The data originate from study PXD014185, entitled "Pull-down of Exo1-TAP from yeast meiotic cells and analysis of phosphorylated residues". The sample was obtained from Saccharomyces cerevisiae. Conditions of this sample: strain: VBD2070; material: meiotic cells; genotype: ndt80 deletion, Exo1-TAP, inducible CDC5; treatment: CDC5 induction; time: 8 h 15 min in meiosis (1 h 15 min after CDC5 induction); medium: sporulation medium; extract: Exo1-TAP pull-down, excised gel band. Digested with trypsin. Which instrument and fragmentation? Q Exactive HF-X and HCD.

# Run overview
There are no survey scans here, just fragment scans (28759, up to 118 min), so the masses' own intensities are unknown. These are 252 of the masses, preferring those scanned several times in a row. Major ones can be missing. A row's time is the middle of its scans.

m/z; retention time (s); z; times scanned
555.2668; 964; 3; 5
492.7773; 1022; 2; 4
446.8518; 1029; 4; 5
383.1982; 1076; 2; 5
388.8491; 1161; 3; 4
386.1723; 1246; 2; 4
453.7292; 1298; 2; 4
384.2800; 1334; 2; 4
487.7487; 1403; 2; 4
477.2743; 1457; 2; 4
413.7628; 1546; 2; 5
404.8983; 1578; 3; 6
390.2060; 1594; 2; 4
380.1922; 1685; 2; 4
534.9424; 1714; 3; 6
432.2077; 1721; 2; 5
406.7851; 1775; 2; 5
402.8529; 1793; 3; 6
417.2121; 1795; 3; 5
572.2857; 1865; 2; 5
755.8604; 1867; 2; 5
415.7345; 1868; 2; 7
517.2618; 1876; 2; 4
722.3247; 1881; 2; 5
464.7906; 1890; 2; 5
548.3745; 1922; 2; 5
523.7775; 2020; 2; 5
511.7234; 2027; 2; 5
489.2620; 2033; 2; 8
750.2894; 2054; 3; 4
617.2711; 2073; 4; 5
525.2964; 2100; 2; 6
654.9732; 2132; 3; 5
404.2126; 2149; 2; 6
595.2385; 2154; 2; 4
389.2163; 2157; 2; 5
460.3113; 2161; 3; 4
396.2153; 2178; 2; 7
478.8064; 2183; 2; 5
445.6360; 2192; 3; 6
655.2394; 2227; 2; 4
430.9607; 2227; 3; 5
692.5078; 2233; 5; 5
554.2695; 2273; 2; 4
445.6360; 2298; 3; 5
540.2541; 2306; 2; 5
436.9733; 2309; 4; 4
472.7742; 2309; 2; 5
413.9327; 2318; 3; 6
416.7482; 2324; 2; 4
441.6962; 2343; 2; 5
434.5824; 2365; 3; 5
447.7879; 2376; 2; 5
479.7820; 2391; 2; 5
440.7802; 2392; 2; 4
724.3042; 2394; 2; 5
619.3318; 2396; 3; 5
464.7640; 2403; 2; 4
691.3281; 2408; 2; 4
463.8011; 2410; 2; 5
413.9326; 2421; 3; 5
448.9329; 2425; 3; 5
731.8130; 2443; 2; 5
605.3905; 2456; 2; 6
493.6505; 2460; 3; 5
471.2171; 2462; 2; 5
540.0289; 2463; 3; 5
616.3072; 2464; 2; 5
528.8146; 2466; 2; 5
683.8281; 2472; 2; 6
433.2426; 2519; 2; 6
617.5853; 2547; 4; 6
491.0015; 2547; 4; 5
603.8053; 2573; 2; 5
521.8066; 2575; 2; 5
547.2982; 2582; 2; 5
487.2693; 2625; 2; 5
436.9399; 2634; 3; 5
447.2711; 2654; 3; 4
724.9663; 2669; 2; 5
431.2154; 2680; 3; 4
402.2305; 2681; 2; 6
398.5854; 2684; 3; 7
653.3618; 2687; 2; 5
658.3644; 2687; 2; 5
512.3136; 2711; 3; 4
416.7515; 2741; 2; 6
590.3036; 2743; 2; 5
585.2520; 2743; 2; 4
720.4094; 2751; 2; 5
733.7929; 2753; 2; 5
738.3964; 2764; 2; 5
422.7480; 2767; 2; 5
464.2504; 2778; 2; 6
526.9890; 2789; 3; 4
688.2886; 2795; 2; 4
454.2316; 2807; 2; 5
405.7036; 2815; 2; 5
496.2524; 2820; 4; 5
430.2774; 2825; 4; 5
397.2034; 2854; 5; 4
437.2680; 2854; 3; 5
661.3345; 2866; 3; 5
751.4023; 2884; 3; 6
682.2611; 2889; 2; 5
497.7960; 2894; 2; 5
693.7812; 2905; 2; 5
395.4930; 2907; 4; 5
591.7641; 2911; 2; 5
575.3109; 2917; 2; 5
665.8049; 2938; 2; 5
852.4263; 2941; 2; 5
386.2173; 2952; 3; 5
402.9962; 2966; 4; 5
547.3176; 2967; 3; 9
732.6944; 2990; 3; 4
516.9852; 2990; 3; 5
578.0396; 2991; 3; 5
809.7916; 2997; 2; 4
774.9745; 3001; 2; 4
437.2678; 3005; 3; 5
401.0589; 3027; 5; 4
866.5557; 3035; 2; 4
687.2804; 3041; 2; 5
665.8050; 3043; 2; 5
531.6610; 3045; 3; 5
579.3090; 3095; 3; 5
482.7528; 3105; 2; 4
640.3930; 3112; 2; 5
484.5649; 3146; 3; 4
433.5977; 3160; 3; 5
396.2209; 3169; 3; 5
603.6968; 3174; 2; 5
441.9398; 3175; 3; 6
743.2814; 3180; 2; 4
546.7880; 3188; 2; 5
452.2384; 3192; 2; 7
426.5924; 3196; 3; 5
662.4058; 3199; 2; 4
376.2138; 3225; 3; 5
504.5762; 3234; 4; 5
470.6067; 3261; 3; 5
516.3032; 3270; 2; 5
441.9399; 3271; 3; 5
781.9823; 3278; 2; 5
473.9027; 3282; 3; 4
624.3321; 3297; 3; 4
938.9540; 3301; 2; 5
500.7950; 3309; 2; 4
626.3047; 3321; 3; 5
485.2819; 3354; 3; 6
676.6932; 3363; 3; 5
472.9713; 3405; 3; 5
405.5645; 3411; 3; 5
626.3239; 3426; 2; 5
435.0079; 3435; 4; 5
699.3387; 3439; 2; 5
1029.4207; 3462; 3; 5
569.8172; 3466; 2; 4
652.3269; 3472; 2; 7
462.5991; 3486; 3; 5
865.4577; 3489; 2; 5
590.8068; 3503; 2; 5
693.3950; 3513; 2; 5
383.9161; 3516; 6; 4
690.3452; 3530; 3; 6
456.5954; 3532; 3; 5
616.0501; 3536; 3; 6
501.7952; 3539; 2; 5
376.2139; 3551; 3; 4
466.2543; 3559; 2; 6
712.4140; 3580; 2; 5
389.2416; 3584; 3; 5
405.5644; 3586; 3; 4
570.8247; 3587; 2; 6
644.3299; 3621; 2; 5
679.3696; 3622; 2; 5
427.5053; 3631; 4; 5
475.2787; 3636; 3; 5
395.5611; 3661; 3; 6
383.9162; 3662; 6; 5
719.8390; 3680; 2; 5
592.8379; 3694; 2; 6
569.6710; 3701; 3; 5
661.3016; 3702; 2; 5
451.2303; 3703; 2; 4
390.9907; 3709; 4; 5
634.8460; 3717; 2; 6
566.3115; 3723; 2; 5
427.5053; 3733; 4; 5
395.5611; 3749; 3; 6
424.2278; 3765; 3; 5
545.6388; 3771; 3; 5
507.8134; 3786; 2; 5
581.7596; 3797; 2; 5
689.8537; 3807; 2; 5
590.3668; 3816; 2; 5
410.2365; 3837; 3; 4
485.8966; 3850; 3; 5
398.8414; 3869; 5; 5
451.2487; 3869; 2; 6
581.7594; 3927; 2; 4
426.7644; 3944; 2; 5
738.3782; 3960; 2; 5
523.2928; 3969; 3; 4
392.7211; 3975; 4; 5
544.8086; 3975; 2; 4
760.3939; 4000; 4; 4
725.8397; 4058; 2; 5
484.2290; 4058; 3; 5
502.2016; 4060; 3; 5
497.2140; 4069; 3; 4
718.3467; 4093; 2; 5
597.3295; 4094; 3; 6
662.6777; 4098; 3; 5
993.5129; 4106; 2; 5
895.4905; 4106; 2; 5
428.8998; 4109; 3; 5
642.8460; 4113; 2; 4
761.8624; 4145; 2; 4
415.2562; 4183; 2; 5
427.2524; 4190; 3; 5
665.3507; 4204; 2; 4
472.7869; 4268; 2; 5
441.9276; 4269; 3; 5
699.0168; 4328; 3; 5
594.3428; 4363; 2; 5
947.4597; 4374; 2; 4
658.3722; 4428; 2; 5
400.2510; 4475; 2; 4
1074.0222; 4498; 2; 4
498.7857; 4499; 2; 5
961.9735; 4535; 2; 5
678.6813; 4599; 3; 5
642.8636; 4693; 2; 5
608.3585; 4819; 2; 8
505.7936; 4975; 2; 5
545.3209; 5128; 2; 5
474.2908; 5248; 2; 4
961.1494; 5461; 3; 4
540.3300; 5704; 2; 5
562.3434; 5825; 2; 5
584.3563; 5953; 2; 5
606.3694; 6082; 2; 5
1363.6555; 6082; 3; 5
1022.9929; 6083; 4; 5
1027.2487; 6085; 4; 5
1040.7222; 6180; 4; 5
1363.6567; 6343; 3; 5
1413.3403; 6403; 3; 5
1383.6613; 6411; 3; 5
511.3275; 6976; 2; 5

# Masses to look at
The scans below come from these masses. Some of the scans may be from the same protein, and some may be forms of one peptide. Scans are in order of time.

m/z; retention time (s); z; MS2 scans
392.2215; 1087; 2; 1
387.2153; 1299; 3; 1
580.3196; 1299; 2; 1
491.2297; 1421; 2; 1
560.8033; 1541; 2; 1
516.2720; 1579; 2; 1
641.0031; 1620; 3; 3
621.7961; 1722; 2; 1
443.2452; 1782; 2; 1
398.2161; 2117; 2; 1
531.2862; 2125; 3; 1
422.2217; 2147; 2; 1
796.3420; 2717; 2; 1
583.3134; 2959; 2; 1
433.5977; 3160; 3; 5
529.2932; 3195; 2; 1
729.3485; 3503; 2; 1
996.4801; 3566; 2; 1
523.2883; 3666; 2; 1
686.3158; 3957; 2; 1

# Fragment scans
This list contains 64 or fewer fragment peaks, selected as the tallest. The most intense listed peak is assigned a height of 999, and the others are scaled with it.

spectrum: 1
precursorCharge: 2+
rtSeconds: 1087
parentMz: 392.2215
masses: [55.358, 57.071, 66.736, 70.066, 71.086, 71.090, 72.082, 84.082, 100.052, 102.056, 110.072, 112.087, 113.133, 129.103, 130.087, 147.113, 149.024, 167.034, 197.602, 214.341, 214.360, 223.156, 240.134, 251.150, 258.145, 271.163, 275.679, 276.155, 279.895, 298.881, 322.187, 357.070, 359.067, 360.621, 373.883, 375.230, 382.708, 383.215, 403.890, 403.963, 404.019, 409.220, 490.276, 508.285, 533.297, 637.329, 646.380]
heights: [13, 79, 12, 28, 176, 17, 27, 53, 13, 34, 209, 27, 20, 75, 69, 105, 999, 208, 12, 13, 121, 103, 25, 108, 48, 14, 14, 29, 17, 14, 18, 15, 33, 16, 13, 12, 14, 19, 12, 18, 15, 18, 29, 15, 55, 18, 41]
Annotated peaks: Imm-V = 72.082, Imm-K-NH3 = 84.082, Imm-E = 102.056, Imm-H = 110.072, y1-H2O = 129.103, y1-NH3 = 130.087, y1 = 147.113, a2 = 223.156, b2 = 251.150, y2-H2O = 258.145, y2 = 276.155, b3 = 322.187, y3 = 375.230, parent-H2O 2+ = 383.215, b4 = 409.220, b5-H2O = 490.276, b5 = 508.285, y5 = 533.297, b6 = 637.329, y6 = 646.380
What it could be:
  HLASVEK - 99%

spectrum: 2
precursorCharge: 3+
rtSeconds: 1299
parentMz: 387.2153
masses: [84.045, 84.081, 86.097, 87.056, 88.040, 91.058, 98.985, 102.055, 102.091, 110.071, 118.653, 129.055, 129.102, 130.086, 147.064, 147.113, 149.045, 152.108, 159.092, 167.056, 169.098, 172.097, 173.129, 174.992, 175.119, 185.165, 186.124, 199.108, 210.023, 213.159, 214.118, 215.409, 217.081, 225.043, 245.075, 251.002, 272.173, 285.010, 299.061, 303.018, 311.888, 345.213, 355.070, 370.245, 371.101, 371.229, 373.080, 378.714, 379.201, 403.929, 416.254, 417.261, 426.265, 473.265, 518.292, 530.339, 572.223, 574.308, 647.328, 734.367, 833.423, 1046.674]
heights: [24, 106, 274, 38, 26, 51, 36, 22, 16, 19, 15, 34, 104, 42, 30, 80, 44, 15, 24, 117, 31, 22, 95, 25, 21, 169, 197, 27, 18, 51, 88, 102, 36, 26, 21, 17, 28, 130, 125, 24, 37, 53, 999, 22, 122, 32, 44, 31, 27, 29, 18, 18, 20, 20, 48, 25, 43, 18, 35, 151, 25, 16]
Annotated peaks: Imm-E-H2O = 84.045, Imm-K-NH3 = 84.081, Imm-L/I = 86.097, Imm-N = 87.056, Imm-E = 102.055, y1-H2O = 129.102, y1-NH3 = 130.086, y1 = 147.113, a2 = 185.165, b2 = 213.159, b4 = 426.265, y5 = 518.292, y6 = 647.328, y7 = 734.367, y8 = 833.423
What it could be:
  LVNVSEGEGKK - 99%

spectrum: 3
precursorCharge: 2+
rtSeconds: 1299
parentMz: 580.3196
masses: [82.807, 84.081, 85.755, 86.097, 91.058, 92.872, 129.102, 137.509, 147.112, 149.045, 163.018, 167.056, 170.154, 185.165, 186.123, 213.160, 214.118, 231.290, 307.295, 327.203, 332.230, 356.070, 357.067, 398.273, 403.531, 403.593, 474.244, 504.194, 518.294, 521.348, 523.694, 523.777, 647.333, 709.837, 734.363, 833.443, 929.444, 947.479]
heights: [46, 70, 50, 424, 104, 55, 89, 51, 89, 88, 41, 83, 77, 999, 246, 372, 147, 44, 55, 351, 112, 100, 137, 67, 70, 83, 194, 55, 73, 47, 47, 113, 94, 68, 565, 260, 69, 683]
Same neutral mass as scan 2, in a different charge state and at about the same time. Recurring here: that scan's b2, y1, y5, y6 and y7.
Annotated peaks: Imm-K-NH3 = 84.081, Imm-L/I = 86.097, y1-H2O = 129.102, y1 = 147.112, a2 = 185.165, int(GK) = 186.123, b2 = 213.160, int(VN) = 214.118, b3 = 327.203, y3 = 332.230, y9 2+ = 474.244, y5 = 518.294, y10 2+ = 523.777, y6 = 647.333, y7 = 734.363, y8 = 833.443, y9 = 947.479
What it could be:
  LVNVSEGEGKK - 99%

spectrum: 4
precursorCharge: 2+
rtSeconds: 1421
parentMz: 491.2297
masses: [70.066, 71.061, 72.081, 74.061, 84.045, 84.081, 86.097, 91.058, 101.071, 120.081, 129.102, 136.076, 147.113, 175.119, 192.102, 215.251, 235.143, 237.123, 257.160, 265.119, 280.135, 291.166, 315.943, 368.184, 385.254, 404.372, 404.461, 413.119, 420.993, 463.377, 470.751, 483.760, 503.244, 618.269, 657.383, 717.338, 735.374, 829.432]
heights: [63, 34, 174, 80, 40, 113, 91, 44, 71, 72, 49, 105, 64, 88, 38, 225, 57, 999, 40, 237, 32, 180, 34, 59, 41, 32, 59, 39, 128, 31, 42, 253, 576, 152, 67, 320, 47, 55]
Annotated peaks: Imm-P = 70.066, Imm-V = 72.081, a1 = 74.061, Imm-K-NH3 = 84.081, y1-H2O = 129.102, Imm-Y = 136.076, y1 = 147.113, a2 = 237.123, b2 = 265.119, y3 = 291.166, y5 = 503.244, y6 = 618.269, y7 = 717.338
What it could be:
  TYVDPDSGK - 99%

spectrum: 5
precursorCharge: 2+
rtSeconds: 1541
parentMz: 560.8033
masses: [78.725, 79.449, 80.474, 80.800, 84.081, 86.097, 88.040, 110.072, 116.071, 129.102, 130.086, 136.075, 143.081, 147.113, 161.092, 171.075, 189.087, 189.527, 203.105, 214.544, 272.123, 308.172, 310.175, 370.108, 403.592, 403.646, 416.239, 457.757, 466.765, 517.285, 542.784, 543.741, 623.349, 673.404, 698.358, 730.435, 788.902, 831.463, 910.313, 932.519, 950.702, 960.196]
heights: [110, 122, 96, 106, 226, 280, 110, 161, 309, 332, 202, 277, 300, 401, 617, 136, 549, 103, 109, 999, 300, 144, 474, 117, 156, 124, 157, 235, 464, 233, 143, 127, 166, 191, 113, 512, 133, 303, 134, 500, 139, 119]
Annotated peaks: Imm-K-NH3 = 84.081, Imm-L/I = 86.097, Imm-H = 110.072, y1-H2O = 129.102, y1-NH3 = 130.086, Imm-Y = 136.075, y1 = 147.113, a2 = 161.092, b2-H2O = 171.075, b2 = 189.087, b3-H2O = 272.123, int(GHL) = 308.172, y2 = 310.175, y7 2+ = 416.239, y8-H2O 2+ = 457.757, y8 2+ = 466.765, y9 2+ = 517.285, y5 = 673.404, b7 = 698.358, y6 = 730.435, y7 = 831.463, y8 = 932.519
What it could be:
  STTTGHLIYK - 99%

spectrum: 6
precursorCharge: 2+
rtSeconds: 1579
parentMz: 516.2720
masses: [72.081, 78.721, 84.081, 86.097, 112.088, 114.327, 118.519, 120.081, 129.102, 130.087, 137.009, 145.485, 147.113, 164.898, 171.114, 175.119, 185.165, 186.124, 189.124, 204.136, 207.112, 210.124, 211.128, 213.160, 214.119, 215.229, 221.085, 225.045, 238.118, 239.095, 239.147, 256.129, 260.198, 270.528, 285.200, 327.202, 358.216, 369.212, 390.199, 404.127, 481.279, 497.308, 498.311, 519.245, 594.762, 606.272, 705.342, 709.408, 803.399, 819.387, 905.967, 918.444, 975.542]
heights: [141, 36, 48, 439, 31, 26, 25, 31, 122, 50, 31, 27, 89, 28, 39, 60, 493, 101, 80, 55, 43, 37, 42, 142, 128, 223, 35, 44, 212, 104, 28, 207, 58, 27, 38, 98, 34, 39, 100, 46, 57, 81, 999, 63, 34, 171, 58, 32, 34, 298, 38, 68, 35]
Relative to scan 2, the neutral mass is about 128.09 Da lighter. Shared peaks include that scan's b2 and y1. Shifted by that mass: that scan's y5 to 390.199 (y4 here), y6 to 519.245 (y5 here), y7 to 606.272 (y6 here), y8 to 705.342 (y7 here).
Annotated peaks: Imm-V = 72.081, Imm-K-NH3 = 84.081, Imm-L/I = 86.097, y1-H2O = 129.102, y1-NH3 = 130.087, y1 = 147.113, a2 = 185.165, y2-H2O = 186.124, y2 = 204.136, b2 = 213.160, int(VN) = 214.119, b3 = 327.202, y4 = 390.199, y5 = 519.245, y6 = 606.272, y7 = 705.342, y8 = 819.387, y9 = 918.444
What it could be:
  LVNVSEGEGK - 99%

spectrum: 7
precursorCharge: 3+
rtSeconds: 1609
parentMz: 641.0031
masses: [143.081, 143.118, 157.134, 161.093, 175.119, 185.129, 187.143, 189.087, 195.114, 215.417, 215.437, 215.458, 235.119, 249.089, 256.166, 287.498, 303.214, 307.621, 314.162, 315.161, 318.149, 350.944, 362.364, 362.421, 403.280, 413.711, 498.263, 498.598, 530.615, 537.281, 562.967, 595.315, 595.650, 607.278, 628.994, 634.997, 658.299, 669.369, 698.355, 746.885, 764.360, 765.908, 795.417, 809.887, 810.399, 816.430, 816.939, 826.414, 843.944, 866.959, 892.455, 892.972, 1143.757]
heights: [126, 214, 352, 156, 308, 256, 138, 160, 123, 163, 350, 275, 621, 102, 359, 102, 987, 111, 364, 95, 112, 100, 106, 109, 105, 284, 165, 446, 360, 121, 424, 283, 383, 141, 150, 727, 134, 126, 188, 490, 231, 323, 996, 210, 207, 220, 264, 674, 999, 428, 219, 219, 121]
Annotated peaks: a2 = 161.093, y1 = 175.119, b2 = 189.087, y2 = 303.214, parent-H2O 3+ = 634.997, b7 = 698.355, y13 2+ = 765.908, b15 2+ = 809.887, y14 2+ = 816.430, y14 2+ 13C = 816.939, y15 2+ = 866.959
What it could be:
  STTTGHLIYK(me)C(cam)GGIDKR - 30%

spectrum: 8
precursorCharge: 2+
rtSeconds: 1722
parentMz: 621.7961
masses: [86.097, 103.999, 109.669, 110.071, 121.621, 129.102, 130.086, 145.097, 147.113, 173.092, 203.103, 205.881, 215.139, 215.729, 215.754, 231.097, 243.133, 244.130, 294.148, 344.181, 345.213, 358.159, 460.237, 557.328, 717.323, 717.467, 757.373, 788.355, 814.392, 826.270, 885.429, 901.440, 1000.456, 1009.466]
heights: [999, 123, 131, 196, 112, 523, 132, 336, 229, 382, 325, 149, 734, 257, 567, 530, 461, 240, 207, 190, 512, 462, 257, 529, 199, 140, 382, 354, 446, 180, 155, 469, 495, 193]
Annotated peaks: Imm-L/I = 86.097, y1-H2O = 129.102, y1-NH3 = 130.086, y1 = 147.113, a2 = 215.139, b2 = 243.133, y3 = 345.213, b3 = 358.159, y4 = 460.237, y7 = 757.373, y8 = 814.392, y9 = 885.429, y10 = 1000.456
What it could be:
  LEDAGPAEDPTK - 99%

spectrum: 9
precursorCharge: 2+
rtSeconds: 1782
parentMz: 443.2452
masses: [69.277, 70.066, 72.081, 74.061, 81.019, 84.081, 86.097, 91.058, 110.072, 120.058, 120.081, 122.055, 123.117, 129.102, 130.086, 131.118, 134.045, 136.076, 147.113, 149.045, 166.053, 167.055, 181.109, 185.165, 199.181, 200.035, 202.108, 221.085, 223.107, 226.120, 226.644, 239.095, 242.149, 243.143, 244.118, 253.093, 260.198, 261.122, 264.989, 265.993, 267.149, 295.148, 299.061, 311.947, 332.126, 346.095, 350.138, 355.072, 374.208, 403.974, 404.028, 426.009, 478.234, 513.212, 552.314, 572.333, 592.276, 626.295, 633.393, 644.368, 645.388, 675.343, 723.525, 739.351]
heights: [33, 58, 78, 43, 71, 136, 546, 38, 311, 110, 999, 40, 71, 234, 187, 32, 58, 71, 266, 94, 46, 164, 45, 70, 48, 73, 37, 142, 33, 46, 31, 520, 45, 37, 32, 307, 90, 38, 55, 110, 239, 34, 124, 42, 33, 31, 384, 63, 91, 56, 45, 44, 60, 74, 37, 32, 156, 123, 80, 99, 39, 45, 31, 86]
Annotated peaks: Imm-P = 70.066, Imm-K-NH3 = 84.081, Imm-L/I = 86.097, Imm-H = 110.072, y1-H2O = 129.102, y1-NH3 = 130.086, Imm-Y = 136.076, y1 = 147.113, b2 = 253.093, y2 = 260.198, int(PYL) = 374.208, b4 = 513.212, b5 = 626.295, y5 = 633.393
What it could be:
  HDPYLLK - 80%

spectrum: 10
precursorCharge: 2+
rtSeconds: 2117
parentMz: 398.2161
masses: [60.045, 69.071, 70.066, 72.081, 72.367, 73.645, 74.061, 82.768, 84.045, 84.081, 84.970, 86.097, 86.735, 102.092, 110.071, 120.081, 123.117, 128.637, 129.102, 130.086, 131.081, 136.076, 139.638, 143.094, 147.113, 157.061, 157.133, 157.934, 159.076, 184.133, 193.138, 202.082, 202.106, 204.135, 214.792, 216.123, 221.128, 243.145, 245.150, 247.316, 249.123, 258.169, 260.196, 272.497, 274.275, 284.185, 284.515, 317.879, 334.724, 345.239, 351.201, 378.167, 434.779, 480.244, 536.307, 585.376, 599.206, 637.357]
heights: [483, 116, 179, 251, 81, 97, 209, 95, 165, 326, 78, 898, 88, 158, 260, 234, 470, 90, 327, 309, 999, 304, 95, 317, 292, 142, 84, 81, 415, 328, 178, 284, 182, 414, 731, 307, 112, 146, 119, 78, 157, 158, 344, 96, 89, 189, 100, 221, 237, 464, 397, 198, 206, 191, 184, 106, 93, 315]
Annotated peaks: a1 = 60.045, Imm-T = 74.061, Imm-E-H2O = 84.045, Imm-K-NH3 = 84.081, Imm-L/I = 86.097, Imm-F = 120.081, y1-H2O = 129.102, y1-NH3 = 130.086, a2 = 131.081, y1 = 147.113, b2 = 159.076, y2 = 260.196, int(TFE) = 378.167, y4 = 536.307, y5 = 637.357
What it could be:
  SATFELK - 80%

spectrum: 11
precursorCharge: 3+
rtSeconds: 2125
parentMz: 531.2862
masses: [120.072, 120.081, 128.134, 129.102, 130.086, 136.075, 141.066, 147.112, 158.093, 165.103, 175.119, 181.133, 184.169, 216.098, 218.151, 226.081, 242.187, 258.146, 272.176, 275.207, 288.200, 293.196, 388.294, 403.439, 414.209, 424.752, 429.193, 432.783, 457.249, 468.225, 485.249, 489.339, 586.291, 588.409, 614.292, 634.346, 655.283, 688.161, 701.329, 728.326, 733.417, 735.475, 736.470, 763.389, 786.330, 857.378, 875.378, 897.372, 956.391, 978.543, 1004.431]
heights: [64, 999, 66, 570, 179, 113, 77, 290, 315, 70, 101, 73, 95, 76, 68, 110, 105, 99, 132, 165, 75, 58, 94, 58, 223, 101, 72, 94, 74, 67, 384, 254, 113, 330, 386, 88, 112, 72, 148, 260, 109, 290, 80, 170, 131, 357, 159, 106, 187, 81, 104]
Annotated peaks: Imm-F = 120.081, y1-H2O = 129.102, y1-NH3 = 130.086, y1 = 147.112, int(TN) = 216.098, int(IK) = 242.187, a2 = 272.176, y2 = 275.207, y3 = 388.294, b3 = 414.209, b7 2+ = 429.193, a4 = 457.249, b4-NH3 = 468.225, b4 = 485.249, y4 = 489.339, a5 = 586.291, y5 = 588.409, b5 = 614.292, b6 = 728.326, y6 = 735.475, b7 = 857.378, y8 = 978.543, b8 = 1004.431
What it could be:
  (ac)-RTNAENEFVTIKK - 85%

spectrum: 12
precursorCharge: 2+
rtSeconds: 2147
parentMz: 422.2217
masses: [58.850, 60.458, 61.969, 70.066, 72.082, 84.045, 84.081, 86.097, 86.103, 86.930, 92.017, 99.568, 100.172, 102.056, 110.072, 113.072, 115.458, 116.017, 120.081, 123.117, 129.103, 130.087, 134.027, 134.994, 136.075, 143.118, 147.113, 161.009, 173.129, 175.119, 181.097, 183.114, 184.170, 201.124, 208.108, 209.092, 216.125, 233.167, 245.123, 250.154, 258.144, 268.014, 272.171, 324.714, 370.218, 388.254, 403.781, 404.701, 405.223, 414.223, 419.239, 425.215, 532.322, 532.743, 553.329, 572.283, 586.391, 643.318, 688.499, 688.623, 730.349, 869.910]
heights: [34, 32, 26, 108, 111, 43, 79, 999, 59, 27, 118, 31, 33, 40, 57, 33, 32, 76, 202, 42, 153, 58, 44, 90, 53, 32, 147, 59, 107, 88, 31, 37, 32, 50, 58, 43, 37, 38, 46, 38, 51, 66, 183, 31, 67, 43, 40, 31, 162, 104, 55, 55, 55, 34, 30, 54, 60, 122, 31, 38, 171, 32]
Annotated peaks: Imm-L/I = 86.097, Imm-F = 120.081, Imm-Y = 136.075, a2 = 173.129, y1 = 175.119, b2-H2O = 183.114, b2 = 201.124, y2-NH3 = 245.123, y3 = 425.215, y4 = 572.283, y5 = 643.318, y6 = 730.349
What it could be:
  ISAFYSR - 95%

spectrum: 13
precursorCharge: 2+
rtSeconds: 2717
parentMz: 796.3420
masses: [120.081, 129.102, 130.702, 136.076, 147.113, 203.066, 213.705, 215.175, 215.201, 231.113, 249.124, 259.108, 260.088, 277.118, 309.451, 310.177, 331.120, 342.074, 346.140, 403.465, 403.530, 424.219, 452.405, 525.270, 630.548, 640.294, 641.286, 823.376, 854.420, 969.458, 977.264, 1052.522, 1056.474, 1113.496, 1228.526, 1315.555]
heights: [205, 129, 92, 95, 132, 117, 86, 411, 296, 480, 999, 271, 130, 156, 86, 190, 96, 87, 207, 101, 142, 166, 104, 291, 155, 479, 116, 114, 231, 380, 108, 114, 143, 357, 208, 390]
Annotated peaks: Imm-F = 120.081, y1-H2O = 129.102, Imm-Y = 136.076, y1 = 147.113, int(SD) = 203.066, a2 = 249.124, b2-H2O = 259.108, int(SDG) = 260.088, b2 = 277.118, y2 = 310.177, b3-H2O = 346.140, y3 = 424.219, y4 = 525.270, y5 = 640.294, y7 = 854.420, y8 = 969.458, y9 = 1056.474, y10 = 1113.496, y11 = 1228.526, y12 = 1315.555
What it could be:
  EFSDGSDTIDTNYK - 99%

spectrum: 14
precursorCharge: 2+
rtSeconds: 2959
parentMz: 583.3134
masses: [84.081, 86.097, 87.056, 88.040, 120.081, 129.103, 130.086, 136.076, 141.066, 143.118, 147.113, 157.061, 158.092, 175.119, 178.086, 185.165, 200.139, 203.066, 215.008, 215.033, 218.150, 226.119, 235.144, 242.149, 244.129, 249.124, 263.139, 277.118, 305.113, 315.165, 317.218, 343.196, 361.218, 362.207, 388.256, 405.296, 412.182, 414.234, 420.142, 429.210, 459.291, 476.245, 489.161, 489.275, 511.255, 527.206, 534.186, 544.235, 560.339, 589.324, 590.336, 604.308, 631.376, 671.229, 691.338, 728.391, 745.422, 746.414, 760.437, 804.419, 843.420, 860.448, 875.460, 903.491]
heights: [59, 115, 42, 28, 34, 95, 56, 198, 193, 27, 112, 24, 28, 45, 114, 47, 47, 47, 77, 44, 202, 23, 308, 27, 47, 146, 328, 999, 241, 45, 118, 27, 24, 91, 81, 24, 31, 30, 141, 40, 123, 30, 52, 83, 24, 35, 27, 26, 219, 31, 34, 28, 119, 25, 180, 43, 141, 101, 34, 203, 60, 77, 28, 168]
Annotated peaks: Imm-L/I = 86.097, Imm-N = 87.056, Imm-D = 88.040, Imm-Y = 136.076, y1-NH3 = 158.092, y1 = 175.119, a2 = 235.144, b2 = 263.139, int(SLN) = 315.165, b3 = 362.207, y4 = 489.275, y5 = 604.308, y6 = 691.338, y7 = 804.419, y8 = 903.491
What it could be:
  VYVISDSLNR - 99%

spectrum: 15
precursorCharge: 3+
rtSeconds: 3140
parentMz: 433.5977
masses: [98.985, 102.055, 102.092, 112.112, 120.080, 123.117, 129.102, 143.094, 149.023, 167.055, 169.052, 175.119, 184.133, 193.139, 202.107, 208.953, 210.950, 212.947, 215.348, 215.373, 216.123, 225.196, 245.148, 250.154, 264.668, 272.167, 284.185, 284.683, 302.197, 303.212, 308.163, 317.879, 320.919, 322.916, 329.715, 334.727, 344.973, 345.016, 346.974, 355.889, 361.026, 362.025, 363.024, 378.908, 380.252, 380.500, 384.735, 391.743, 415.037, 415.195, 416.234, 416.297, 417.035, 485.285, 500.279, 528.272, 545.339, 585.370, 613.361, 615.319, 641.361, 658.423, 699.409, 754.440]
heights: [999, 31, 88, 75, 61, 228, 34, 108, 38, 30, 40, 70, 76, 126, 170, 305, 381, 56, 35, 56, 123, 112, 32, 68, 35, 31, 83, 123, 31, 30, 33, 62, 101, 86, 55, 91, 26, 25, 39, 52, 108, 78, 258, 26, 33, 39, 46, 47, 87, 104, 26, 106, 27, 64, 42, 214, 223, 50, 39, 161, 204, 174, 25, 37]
Annotated peaks: Imm-E = 102.055, y1-H2O = 129.102, y2 = 303.212, y5 2+ = 329.715, y3 = 416.297, a4 = 500.279, b4 = 528.272, y4 = 545.339, a5 = 613.361, b5 = 641.361, y5 = 658.423, b6 = 754.440
What it could be:
  LERELLELRK - 99%

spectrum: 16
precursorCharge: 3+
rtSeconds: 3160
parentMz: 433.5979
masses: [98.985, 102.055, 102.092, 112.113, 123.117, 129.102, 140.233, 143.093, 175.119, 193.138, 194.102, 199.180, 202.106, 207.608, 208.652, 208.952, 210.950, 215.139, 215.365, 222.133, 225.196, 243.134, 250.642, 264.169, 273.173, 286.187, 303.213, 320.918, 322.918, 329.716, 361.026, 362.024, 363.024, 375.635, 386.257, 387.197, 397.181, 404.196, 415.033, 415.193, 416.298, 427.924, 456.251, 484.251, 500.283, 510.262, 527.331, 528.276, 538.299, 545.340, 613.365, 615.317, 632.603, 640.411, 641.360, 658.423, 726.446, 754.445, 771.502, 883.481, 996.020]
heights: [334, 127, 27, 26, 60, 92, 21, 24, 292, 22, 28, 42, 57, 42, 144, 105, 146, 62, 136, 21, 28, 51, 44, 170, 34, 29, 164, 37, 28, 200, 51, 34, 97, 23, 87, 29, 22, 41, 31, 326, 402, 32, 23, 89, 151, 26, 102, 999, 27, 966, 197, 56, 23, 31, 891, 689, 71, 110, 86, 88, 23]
Same precursor as scan 15 and at about the same time. The peaks in common include scan 15's b4, b5, b6, y2, y3, y4, y5 and y5 2+.
Annotated peaks: Imm-E = 102.055, y1-H2O = 129.102, y3 2+ = 208.652, a2 = 215.139, b2 = 243.134, y4-H2O 2+ = 264.169, y4 2+ = 273.173, y2-NH3 = 286.187, y2 = 303.213, y5 2+ = 329.716, y6 2+ = 386.257, int(ERE-H2O) = 397.181, int(ERE) = 415.193, y3 = 416.298, parent-NH3 3+ = 427.924, a4 = 500.283, b4-H2O = 510.262, y4-H2O = 527.331, b4 = 528.276, y4 = 545.340, a5 = 613.365, y5-H2O = 640.411, b5 = 641.360, y5 = 658.423, a6 = 726.446, b6 = 754.445, y6 = 771.502, b7 = 883.481
What it could be:
  LERELLELRK - 99%

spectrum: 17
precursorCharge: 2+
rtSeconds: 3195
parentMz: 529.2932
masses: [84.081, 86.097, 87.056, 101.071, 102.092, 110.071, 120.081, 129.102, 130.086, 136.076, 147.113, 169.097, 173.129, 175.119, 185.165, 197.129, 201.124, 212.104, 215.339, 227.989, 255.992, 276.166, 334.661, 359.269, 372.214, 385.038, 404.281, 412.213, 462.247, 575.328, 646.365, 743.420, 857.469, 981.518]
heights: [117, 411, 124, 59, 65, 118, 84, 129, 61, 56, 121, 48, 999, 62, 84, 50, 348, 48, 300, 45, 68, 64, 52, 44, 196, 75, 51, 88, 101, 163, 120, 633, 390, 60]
Annotated peaks: Imm-L/I = 86.097, Imm-N = 87.056, int(PA) = 169.097, a2 = 173.129, y1 = 175.119, b2 = 201.124, int(NP) = 212.104, y2 = 276.166, y6 2+ = 372.214, b4 = 412.213, y3 = 462.247, y4 = 575.328, y5 = 646.365, y6 = 743.420, y7 = 857.469
What it could be:
  SINPAIWTR - 99%

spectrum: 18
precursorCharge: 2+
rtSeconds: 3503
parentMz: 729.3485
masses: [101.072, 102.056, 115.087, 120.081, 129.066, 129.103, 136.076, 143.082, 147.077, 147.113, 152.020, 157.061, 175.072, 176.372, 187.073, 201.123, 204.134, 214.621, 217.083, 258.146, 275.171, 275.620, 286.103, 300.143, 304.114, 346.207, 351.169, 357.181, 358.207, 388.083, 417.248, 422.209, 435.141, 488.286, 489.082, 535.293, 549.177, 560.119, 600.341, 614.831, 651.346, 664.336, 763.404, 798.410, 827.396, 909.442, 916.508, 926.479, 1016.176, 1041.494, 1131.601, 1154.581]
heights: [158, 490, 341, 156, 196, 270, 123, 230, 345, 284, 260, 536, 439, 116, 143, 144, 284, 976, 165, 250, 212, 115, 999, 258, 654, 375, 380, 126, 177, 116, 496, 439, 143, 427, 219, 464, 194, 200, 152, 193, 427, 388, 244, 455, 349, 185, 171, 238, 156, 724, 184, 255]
Annotated peaks: Imm-Q = 101.072, Imm-E = 102.056, int(AA-CO) = 115.087, Imm-F = 120.081, y1-H2O = 129.103, Imm-Y = 136.076, int(AA) = 143.082, a2 = 147.077, y1 = 147.113, b2-H2O = 157.061, b2 = 175.072, int(SE) = 217.083, y2-NH3 = 258.146, y2 = 275.171, b3-H2O = 286.103, b3 = 304.114, y3 = 346.207, y4 = 417.248, y5 = 488.286, y6 = 651.346, y7 = 798.410, y8-NH3 = 909.442, y8 = 926.479, y9 = 1041.494, y10 = 1154.581
What it could be:
  SSELDQFYAAAQK - 99%

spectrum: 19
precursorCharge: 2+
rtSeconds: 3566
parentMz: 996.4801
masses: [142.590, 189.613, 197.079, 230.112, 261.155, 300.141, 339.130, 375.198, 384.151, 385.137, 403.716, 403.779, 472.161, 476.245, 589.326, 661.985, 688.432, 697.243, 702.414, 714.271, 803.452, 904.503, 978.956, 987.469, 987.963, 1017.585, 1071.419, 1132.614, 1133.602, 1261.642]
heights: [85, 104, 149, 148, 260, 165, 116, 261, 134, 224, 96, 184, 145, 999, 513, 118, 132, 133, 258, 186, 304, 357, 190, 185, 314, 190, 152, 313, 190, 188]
Annotated peaks: b2 = 230.112, y2 = 261.155, y3 = 375.198, b4-H2O = 384.151, b4-NH3 = 385.137, b5-NH3 = 472.161, y4 = 476.245, y5 = 589.326, y6 = 702.414, b7-NH3 = 714.271, y7 = 803.452, y8 = 904.503, parent-H2O 2+ = 987.469, parent-NH3 2+ = 987.963, y9 = 1017.585, b10-NH3 = 1071.419, y10 = 1132.614, y11 = 1261.642
What it could be:
  QTGDSNQEDITTLITNNK - 99%

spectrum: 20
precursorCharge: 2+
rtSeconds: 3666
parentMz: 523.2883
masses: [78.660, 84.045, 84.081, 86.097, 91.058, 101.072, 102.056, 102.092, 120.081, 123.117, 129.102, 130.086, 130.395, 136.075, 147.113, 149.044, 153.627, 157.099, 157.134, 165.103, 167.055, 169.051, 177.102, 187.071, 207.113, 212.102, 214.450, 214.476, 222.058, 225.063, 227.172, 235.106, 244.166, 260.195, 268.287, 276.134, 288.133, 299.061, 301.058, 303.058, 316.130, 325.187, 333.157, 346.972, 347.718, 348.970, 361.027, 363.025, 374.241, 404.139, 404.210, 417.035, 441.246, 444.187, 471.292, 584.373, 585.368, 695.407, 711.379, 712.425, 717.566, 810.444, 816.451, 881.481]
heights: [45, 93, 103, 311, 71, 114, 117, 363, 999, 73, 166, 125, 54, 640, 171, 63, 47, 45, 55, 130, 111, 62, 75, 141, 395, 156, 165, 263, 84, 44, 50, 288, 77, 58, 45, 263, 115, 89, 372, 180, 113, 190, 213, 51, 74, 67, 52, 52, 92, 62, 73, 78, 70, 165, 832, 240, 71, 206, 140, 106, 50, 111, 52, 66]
Annotated peaks: Imm-E-H2O = 84.045, Imm-K-NH3 = 84.081, Imm-L/I = 86.097, Imm-Q = 101.072, a1 = 102.056, Imm-F = 120.081, y1-H2O = 129.102, y1-NH3 = 130.086, y1 = 147.113, b2 = 187.071, y2 = 260.195, b3-H2O = 316.130, int(LPN) = 325.187, int(GFQ) = 333.157, y3 = 374.241, b4-H2O = 444.187, y4 = 471.292, y5 = 584.373, y6-NH3 = 695.407, y6 = 712.425
What it could be:
  EGFQLPNIK - 99%

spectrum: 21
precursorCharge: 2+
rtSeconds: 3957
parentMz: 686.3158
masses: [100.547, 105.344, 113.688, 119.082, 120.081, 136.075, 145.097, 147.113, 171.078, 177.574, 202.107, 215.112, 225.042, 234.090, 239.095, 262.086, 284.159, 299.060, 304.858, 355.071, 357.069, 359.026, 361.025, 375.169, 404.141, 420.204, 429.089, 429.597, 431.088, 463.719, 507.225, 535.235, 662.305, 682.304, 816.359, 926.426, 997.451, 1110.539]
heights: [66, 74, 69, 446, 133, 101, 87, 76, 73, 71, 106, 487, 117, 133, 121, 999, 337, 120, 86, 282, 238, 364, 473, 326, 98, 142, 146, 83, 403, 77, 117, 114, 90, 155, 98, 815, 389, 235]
Annotated peaks: Imm-F = 120.081, y1 = 147.113, a2 = 234.090, b2 = 262.086, b3 = 375.169, y4 = 420.204, y8 2+ = 463.719, int(PFFD) = 507.225, y5 = 535.235, y6 = 682.304, y8 = 926.426, y9 = 997.451, y10 = 1110.539
What it could be:
  TC(cam)IAPFFDDASK - 99%

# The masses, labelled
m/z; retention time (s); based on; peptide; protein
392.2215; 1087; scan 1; HLASVEK; PUF3
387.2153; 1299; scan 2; LVNVSEGEGKK; PUF3
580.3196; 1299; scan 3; LVNVSEGEGKK; PUF3
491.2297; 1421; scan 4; TYVDPDSGK; NAM2
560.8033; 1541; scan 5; STTTGHLIYK; TEF1
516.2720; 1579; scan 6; LVNVSEGEGK; PUF3
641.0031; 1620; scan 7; STTTGHLIYK(me)C(cam)GGIDKR (only a guess); TEF1, if the peptide is right
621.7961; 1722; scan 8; LEDAGPAEDPTK; TFG1
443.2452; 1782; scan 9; HDPYLLK (uncertain); ASK10 (or a close relative), if the peptide is right
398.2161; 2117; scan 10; SATFELK (uncertain); AAP1, if the peptide is right
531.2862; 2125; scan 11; (ac)-RTNAENEFVTIKK; KRT1 of Homo sapiens (or a close relative), a contaminant
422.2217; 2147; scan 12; ISAFYSR; AAP1
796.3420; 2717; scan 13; EFSDGSDTIDTNYK; PCH2
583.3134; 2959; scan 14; VYVISDSLNR; NAM2
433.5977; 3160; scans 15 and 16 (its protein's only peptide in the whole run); LERELLELRK; SEN2 (rests on one peptide)
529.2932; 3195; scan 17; SINPAIWTR; NAM2
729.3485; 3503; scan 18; SSELDQFYAAAQK; ASK10
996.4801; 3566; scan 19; QTGDSNQEDITTLITNNK; PCH2
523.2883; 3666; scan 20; EGFQLPNIK; NAM2
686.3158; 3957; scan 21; TC(cam)IAPFFDDASK; NAM2

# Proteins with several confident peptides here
- Scans 1, 2, 3 and 6: 3 peptides of mRNA-binding protein PUF3 (PUF3, Q07807). These scans cover residues 830-840 and 863-869 of its 879 residues.
- Scans 4, 14, 17, 20 and 21: 5 peptides of Leucine--tRNA ligase, mitochondrial (NAM2, P11325). These scans cover residues 69-78, 108-116, 310-318, 372-383 and 604-612 of its 894 residues.
- Scans 13 and 19: 2 peptides of Pachytene checkpoint protein 2 (PCH2, P38126). These scans cover residues 291-308 and 336-349 of its 564 residues.